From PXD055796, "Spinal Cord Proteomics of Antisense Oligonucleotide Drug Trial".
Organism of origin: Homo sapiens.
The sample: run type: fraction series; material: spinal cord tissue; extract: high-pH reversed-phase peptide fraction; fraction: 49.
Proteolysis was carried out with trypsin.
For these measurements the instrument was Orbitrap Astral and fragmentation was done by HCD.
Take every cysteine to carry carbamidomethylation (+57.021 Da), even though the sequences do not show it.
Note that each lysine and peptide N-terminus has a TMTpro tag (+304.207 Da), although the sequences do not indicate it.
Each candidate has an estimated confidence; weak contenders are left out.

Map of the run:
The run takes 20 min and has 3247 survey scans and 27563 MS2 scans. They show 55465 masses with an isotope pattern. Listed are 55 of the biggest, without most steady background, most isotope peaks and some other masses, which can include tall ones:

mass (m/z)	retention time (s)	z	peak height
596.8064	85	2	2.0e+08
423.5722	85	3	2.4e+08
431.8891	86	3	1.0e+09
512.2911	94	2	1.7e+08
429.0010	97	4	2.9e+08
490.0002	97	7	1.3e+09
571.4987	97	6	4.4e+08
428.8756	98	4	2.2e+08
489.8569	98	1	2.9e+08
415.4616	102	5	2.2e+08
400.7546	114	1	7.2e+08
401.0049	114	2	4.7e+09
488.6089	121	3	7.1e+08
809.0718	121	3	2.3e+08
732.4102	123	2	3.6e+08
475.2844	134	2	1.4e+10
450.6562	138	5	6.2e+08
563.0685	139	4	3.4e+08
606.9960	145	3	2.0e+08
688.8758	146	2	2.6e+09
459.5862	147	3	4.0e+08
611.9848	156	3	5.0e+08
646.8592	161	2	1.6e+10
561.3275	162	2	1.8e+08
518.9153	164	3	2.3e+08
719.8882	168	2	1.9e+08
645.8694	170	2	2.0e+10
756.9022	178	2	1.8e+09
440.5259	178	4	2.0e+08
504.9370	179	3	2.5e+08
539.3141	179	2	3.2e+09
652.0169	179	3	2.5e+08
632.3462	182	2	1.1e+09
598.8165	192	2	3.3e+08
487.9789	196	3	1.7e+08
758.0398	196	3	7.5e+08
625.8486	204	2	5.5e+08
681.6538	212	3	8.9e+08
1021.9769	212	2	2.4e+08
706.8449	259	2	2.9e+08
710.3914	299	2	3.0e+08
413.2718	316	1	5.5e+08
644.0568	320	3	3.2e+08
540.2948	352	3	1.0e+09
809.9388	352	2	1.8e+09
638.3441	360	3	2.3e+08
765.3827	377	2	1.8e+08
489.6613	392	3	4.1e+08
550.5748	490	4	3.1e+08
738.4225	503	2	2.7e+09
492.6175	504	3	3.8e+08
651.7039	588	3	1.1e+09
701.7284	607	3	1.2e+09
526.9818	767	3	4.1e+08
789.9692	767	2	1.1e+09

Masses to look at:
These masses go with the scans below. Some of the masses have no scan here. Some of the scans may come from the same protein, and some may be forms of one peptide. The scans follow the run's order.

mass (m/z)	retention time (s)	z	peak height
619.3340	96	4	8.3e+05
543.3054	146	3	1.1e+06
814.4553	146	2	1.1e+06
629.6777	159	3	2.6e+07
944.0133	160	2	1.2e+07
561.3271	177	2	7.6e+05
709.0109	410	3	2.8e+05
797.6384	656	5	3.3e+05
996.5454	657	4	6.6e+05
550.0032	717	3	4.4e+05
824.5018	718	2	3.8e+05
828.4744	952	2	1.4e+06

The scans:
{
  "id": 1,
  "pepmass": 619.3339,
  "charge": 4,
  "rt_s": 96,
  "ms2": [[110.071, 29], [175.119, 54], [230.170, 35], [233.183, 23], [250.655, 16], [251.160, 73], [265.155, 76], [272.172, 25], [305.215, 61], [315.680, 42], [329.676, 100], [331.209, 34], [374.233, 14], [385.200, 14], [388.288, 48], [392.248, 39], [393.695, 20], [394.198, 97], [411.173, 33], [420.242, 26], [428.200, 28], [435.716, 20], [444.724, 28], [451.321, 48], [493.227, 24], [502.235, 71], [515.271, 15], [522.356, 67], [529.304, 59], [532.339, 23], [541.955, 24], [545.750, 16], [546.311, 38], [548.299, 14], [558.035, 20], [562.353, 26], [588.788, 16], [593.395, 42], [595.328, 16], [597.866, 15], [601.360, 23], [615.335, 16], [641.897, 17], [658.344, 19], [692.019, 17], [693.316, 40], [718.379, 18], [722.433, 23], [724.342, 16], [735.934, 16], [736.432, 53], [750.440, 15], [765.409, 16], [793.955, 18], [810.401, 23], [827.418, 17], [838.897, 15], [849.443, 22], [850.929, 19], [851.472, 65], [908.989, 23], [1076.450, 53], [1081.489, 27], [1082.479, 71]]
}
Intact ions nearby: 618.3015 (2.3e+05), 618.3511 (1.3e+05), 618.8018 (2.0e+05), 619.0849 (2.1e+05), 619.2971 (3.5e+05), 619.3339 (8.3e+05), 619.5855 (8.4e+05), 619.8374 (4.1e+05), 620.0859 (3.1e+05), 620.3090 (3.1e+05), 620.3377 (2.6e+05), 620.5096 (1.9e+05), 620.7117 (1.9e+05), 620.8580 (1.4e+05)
What each peak is:
- y(1) +K, 451.321
- y(2) +A, 522.356
- y(3) +A, 593.395
- y(4) +E, 722.433
- y(5) +E, 851.472
- y(8)++ +STK, 736.432
- y(9)++ +D, 793.955
- y(11)++ +ET, 908.989
- b(1) +S, 392.248
- b(2) +H, 529.304
- b(2)++, 265.155
- b(3) +E, 658.344
- b(3)++, 329.676
- b(4)++ +E, 394.198
- b(5)++ +T, 444.724
- b(6)++ +D, 502.235
- b(7)++ +S, 545.750
- b(9)+++ +TK, 541.955
- b(4)-H2O++, 385.200
- b(5)-H2O++, 435.716
- b(6)-H2O++, 493.227
- int(KE), 562.353
- imm(H), 110.071
- tag ion, 305.215
Interpretation: SHEETDSTKEEAAK
Reliability: firm, 99%
From: Secretogranin-3 (SCG3, Q8WXD2)

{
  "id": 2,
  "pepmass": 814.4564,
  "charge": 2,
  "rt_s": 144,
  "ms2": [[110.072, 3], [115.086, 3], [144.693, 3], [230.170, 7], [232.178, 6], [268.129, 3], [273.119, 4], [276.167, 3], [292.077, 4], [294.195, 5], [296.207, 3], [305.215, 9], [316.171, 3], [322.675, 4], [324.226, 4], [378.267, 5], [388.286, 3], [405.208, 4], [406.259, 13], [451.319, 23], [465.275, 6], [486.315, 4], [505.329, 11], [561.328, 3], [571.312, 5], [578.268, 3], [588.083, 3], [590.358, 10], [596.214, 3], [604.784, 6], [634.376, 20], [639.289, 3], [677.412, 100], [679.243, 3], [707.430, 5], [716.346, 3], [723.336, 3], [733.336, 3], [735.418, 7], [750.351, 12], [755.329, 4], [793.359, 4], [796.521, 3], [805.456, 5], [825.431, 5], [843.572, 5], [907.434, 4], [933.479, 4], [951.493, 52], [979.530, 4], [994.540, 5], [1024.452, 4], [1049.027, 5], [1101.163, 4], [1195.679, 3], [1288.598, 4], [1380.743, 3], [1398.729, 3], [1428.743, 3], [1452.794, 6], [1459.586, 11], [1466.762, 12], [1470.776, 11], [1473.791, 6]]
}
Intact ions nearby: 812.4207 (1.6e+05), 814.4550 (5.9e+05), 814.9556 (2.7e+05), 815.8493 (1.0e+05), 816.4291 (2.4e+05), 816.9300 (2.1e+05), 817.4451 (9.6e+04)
What each peak is:
- y(1) +K, 451.319
- y(3) +PE, 677.412
- y(6) +TTD, 994.540
- b(1) +T, 406.259
- b(2) +V, 505.329
- b(3) +E, 634.376
- b(4) +T, 735.418
- b(6) +TD, 951.493
- b(6)-H2O, 933.479
- a(1), 378.267
- prec-H2O++, 805.456
- tag ion, 305.215
Interpretation: TVETTDPEK
Reliability: firm, 98%
From: Rab GDP dissociation inhibitor alpha (GDI1, P31150)

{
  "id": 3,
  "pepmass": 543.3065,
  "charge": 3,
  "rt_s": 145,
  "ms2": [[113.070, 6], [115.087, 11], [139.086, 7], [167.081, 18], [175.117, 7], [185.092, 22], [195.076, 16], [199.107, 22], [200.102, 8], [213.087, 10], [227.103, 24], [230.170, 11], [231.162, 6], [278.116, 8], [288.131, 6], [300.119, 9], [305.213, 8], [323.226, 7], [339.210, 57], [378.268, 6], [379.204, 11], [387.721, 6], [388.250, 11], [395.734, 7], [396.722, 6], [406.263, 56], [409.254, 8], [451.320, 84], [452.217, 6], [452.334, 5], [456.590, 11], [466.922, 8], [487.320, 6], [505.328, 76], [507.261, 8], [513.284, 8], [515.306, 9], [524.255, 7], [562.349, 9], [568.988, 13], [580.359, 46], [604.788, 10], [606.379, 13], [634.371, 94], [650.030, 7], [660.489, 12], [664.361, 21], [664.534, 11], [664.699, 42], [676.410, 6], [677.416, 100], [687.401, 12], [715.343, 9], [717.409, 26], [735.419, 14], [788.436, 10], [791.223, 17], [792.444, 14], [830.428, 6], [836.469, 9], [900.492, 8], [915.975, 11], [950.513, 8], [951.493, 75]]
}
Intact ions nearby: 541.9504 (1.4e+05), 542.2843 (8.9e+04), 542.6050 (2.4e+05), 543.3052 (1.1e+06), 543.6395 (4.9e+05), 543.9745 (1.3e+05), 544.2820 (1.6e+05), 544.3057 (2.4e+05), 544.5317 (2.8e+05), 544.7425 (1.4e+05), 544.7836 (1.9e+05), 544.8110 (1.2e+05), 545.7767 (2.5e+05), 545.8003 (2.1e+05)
The same neutral mass as scan 2, at another charge and at about the same time. Shared peaks include that scan's b(1), b(2), b(3), b(4), b(6), y(1) and y(3).
What each peak is:
- y(1) +K, 451.320
- y(2) +E, 580.359
- y(3) +P, 677.416
- y(3)++, 339.210
- y(4) +D, 792.444
- y(4)++, 396.722
- b(1) +T, 406.263
- b(2) +V, 505.328
- b(3) +E, 634.371
- b(4) +T, 735.419
- b(5) +T, 836.469
- b(6) +D, 951.493
- y(2)-H2O, 562.349
- y(4)-H2O++, 387.721
- b(2)-H2O, 487.320
- b(4)-H2O, 717.409
- a(1), 378.268
- a(3), 606.379
- int(DP-CO), 185.092
- int(PE-CO), 199.107
- int(DP), 213.087
- int(PE), 227.103
- tag ion, 305.213
Interpretation: TVETTDPEK
Reliability: firm, 99%
From: Rab GDP dissociation inhibitor alpha (GDI1, P31150)

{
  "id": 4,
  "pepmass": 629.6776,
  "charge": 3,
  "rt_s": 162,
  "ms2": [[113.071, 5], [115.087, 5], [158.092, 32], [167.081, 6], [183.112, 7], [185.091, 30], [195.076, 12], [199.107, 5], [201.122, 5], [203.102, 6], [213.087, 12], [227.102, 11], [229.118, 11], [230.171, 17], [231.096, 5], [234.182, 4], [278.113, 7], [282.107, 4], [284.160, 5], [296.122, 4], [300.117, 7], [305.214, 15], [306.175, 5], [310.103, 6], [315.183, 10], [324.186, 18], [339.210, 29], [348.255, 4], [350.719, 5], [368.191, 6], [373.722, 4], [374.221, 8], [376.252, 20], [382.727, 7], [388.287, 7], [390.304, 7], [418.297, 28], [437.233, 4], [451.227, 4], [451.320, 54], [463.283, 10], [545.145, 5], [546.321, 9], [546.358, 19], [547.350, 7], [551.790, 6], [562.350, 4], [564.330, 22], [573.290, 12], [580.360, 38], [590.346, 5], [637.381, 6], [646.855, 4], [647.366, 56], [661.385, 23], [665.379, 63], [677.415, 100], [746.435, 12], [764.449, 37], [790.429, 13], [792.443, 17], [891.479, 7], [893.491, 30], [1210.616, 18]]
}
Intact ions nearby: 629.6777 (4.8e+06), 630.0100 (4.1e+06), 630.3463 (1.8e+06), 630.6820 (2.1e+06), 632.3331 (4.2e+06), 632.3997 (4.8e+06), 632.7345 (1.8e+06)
Against scan 2, the neutral mass is about 259.11 Da heavier. Shared peaks include that scan's y(1) and y(3). Shifted by that mass: that scan's b(1) to 665.379 (b(4) here), b(2) to 764.449 (b(5) here), b(3) to 893.491 (b(6) here), b(6) to 1210.616 (b(9) here).
What each peak is:
- y(1) +K, 451.320
- y(2) +E, 580.360
- y(3) +P, 677.415
- y(3)++, 339.210
- y(4) +D, 792.443
- b(1) +A, 376.252
- b(2) +S, 463.283
- b(3) +T, 564.330
- b(4) +T, 665.379
- b(5) +V, 764.449
- b(6) +E, 893.491
- b(9) +TTD, 1210.616
- y(2)-H2O, 562.350
- b(3)-H2O, 546.321
- b(4)-H2O, 647.366
- b(5)-H2O, 746.435
- a(1), 348.255
- a(4), 637.381
- int(TV-H2O), 183.112
- int(DP-CO), 185.091
- int(PE-CO), 199.107
- int(TV), 201.122
- int(TT), 203.102
- int(DP), 213.087
- int(PE), 227.102
- int(VE), 229.118
- int(ET), 231.096
- tag ion, 305.214
Interpretation: ASTTVETTDPEK
Reliability: firm, 99%
From: Rab GDP dissociation inhibitor alpha (GDI1, P31150)

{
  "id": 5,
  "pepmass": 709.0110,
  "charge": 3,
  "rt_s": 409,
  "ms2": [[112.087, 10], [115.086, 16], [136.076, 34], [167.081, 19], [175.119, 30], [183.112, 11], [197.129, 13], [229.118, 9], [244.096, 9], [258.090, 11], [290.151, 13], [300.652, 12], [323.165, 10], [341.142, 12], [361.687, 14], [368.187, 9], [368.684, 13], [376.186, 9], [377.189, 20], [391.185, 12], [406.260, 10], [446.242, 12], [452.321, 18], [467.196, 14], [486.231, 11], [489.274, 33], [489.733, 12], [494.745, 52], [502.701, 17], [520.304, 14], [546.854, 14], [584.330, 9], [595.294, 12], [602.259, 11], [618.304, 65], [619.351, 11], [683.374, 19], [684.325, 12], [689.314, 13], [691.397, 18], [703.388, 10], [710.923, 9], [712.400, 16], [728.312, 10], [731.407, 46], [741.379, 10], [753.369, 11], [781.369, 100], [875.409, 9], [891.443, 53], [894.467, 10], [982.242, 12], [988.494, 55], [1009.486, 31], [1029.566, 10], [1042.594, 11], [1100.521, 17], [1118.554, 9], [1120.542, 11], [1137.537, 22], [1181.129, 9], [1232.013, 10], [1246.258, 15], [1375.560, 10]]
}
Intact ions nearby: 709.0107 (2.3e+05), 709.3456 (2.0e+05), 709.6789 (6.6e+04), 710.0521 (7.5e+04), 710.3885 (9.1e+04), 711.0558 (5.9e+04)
What each peak is:
- y(1) +R, 175.119
- y(4) +TVN, 489.274
- y(6) +LE, 731.407
- y(7) +C, 891.443
- y(8) +P, 988.494
- y(8)++, 494.745
- b(1) +T, 406.260
- b(3) +D[Dehydrated]D, 618.304
- b(4) +Y, 781.369
- b(5) +L, 894.467
- b(6) +D, 1009.486
- b(7) +Q, 1137.537
- y(8)-NH3++, 486.231
- a(4), 753.369
- int(LD), 229.118
- int(PC), 258.090
- imm(R-NH3), 112.087
- imm(Y), 136.076
Interpretation: TD[Dehydrated]DYLDQPCLETVNR
Reliability: tentative, 45%
Runners-up: TDD[Dehydrated]YLDQPCLETVNR [tentative, 45%]; none of these [speculative, 10%]
The doubt is over which residue is modified.
From: Rab GDP dissociation inhibitor alpha (GDI1, P31150)

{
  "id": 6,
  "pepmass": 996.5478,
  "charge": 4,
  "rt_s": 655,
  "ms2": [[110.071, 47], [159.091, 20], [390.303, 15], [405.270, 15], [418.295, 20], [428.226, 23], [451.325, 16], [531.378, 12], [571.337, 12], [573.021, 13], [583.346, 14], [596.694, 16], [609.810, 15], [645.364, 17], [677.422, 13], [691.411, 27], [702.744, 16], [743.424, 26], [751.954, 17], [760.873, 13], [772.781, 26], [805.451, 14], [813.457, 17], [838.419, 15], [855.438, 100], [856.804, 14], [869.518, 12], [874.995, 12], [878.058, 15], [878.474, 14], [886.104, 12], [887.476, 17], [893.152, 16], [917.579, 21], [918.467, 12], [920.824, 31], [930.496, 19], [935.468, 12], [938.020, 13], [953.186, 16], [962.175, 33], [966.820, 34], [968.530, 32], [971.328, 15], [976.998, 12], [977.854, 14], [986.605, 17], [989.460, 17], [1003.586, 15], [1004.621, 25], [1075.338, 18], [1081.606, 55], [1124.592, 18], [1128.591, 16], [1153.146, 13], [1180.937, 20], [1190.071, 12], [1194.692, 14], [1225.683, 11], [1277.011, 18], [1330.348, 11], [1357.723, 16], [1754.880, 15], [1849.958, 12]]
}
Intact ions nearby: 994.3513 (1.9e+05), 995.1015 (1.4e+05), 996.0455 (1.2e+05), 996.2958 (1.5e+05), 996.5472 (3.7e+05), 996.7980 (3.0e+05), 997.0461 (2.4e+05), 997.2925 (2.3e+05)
What each peak is:
- y(7), 855.438
- y(7)++, 428.226
- y(8) +I, 968.530
- y(9) +I, 1081.606
- y(10) +I, 1194.692
- y(15), 1754.880
- y(16)++ +D, 935.468
- b(1) +I, 418.295
- b(2) +I, 531.378
- b(3) +C, 691.411
- b(5) +IL, 917.579
- b(6) +S, 1004.621
- b(7)++ +H, 571.337
- b(14)+++, 743.424
- b(18)+++, 887.476
- y(7)-NH3, 838.419
- b(6)-H2O, 986.605
- a(1), 390.303
- imm(H), 110.071
Interpretation: IICILSHPIKNTNDANSCQIIIPQNQVNR as its M+1 isotope
Reliability: good, 90%
From: Rab GDP dissociation inhibitor alpha (GDI1, P31150)

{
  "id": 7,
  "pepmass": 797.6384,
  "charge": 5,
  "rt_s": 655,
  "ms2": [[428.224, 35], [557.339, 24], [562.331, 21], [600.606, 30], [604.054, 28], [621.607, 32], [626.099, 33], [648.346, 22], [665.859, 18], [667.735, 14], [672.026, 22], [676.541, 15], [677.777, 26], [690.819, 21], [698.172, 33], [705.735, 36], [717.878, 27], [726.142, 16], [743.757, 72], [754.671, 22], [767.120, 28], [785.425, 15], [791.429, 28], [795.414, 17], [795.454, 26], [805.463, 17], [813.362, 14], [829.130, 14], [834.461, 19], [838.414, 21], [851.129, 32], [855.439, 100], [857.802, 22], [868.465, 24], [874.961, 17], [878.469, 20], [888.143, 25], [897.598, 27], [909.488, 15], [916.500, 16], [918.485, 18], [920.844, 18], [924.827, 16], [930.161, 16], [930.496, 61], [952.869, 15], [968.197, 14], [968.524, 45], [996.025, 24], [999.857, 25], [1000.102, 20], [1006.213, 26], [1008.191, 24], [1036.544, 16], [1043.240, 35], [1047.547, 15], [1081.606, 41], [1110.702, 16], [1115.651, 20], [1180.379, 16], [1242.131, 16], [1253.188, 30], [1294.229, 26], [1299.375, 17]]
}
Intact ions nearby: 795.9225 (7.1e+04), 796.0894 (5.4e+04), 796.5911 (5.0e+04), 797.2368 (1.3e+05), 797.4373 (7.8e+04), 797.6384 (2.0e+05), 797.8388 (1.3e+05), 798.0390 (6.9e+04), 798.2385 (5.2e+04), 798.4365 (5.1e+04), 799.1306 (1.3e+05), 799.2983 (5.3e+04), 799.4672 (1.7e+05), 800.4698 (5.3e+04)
What each peak is:
- y(7), 855.439
- y(7)++, 428.224
- y(8) +I, 968.524
- y(9) +I, 1081.606
- b(12)++, 1000.102
- b(19)+++, 930.161
- b(22)+++ +III, 1043.240
- y(7)-NH3, 838.414
- b(7)-H2O++, 562.331
- b(19)+++ 13C, 930.496
Interpretation: IICILSHPIKNTNDANSCQIIIPQNQVNR as its M+2 isotope
Reliability: fair, 75%
Runners-up: none of these [speculative, 25%]
From: Rab GDP dissociation inhibitor alpha (GDI1, P31150), if the peptide is right

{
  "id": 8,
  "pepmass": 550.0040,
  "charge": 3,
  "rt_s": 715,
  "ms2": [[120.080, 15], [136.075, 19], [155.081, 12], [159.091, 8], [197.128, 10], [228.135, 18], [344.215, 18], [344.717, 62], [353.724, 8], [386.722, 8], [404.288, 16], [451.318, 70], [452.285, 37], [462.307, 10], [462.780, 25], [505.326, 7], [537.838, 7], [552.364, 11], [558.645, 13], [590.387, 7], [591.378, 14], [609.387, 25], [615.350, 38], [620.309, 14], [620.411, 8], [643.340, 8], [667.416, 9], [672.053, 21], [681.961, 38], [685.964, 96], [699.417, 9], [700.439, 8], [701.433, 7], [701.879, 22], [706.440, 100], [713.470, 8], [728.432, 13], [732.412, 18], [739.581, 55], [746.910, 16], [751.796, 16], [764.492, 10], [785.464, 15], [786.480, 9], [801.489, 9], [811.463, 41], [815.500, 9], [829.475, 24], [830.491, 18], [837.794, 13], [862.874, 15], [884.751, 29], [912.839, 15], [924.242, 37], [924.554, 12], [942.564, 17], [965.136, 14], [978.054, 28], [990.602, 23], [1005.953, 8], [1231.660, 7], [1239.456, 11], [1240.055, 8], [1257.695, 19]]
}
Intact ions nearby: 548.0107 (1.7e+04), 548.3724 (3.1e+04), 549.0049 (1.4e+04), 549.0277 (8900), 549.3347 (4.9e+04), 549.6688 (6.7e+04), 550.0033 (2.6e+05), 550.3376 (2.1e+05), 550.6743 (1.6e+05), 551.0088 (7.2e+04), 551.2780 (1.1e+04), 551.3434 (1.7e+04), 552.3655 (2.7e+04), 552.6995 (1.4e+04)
What each peak is:
- y(1) +K, 451.318
- y(2) +T, 552.364
- y(3) +G, 609.387
- y(4) +P, 706.440
- y(4)++, 353.724
- b(1) +F, 452.285
- b(2) +Y, 615.350
- b(3) +L, 728.432
- b(4) +T, 829.475
- b(5) +L, 942.564
- y(3)-H2O, 591.378
- y(4)-H2O++, 344.717
- b(4)-H2O, 811.463
- b(5)-H2O, 924.554
- a(3), 700.439
- imm(F), 120.080
- imm(Y), 136.075
Interpretation: FYLTLPGTK
Reliability: firm, 99%
From: Dedicator of cytokinesis protein 5 (DOCK5, Q9H7D0)

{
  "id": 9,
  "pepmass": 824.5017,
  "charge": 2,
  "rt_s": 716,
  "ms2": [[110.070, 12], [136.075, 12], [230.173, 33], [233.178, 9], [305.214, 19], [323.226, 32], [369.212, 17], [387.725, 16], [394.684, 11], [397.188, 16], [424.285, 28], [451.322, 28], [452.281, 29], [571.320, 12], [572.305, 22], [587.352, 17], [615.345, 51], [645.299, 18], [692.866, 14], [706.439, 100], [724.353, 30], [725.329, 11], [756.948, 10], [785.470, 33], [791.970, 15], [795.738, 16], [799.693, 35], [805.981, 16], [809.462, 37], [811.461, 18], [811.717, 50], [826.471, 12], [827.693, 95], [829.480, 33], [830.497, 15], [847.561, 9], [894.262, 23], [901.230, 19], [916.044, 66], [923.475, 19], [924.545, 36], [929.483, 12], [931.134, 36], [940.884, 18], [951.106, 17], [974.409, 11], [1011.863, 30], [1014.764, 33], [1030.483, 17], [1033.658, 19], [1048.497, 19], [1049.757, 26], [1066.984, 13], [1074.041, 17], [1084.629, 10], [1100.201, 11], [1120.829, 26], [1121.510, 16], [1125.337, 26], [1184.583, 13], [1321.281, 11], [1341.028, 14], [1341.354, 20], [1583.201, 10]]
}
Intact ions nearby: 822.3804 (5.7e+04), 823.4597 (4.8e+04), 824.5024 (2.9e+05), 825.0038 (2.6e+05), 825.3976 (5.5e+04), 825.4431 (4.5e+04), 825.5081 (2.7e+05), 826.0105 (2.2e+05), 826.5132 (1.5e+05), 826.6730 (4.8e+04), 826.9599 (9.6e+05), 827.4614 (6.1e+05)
The same neutral mass as scan 8, in a different charge state and at about the same time. Recurring here: that scan's b(1), b(2), b(4), y(1) and y(4).
What each peak is:
- y(1) +K, 451.322
- y(4) +PGT, 706.439
- y(7) +LTL, 1033.658
- b(1) +F, 452.281
- b(2) +Y, 615.345
- b(4) +LT, 829.480
- b(4)-H2O, 811.461
- b(5)-H2O, 924.545
- a(1), 424.285
- a(2), 587.352
- int(TLPG), 369.212
- imm(Y), 136.075
- tag ion, 305.214
Interpretation: FYLTLPGTK
Reliability: firm, 99%
From: Dedicator of cytokinesis protein 5 (DOCK5, Q9H7D0)

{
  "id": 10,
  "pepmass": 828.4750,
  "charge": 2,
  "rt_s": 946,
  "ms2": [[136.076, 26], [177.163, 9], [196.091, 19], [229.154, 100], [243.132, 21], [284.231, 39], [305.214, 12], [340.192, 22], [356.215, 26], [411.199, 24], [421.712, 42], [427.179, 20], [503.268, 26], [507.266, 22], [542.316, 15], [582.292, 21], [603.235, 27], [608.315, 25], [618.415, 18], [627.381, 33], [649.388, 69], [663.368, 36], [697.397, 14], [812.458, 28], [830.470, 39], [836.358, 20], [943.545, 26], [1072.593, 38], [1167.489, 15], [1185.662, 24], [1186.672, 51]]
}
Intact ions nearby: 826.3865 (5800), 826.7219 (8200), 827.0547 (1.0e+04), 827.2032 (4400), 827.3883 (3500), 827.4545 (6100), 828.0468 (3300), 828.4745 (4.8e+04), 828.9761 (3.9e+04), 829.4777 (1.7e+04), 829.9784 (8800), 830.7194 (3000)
What each peak is:
- y(2) +PI, 229.154
- b(5), 830.470
- b(6) +L, 943.545
- b(7) +E, 1072.593
- b(8) +L, 1185.662
- y(3)-H2O, 340.192
- b(5)-H2O, 812.458
- tag ion, 305.214
Interpretation: EVEPALELLEPI
Reliability: fair, 75%
Runners-up: none of these [speculative, 25%]
From: Rab GDP dissociation inhibitor alpha (GDI1, P31150), if the peptide is right

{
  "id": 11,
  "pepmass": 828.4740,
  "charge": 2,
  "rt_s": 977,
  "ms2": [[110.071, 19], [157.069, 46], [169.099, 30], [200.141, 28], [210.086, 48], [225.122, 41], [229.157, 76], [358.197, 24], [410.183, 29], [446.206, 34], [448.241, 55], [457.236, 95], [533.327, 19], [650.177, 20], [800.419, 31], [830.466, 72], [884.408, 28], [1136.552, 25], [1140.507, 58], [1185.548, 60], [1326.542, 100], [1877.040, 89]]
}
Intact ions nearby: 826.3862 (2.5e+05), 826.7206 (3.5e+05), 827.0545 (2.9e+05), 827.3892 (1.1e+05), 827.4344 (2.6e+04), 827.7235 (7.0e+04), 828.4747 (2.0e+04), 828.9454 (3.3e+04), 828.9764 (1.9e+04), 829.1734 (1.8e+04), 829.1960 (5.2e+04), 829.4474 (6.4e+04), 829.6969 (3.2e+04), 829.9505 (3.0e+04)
What each peak is:
- y(2) +PI, 229.157
- y(3) +E, 358.197
- b(2) +EV, 533.327
- b(5) +EPA, 830.466
Interpretation: EVEPALELLEPI
Reliability: fair, 65%
Runners-up: none of these [speculative, 35%]
From: Rab GDP dissociation inhibitor alpha (GDI1, P31150), if the peptide is right

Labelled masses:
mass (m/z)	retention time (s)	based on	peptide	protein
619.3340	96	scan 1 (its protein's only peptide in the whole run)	SHEETDSTKEEAAK	SCG3 (rests on one peptide)
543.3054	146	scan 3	TVETTDPEK	GDI1
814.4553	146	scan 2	TVETTDPEK	GDI1
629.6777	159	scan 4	ASTTVETTDPEK	GDI1
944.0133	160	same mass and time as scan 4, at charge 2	ASTTVETTDPEK	GDI1
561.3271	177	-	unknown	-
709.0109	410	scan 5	TD[Dehydrated]DYLDQPCLETVNR (site uncertain)	GDI1
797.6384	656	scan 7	IICILSHPIKNTNDANSCQIIIPQNQVNR as its M+2 isotope (uncertain)	GDI1, if the peptide is right
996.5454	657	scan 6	IICILSHPIKNTNDANSCQIIIPQNQVNR as its M+1 isotope	GDI1
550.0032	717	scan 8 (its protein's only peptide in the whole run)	FYLTLPGTK	DOCK5 (rests on one peptide)
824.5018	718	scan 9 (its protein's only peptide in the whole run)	FYLTLPGTK	DOCK5 (rests on one peptide)
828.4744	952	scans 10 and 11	EVEPALELLEPI (uncertain)	GDI1, if the peptide is right

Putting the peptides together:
- Scans 2, 3, 4, 5 and 6: 4 peptides of Rab GDP dissociation inhibitor alpha (GDI1, P31150). These scans cover residues 194-208, 300-328 and 353-364 of its 447 residues. Scans 7, 10 and 11 may belong here too.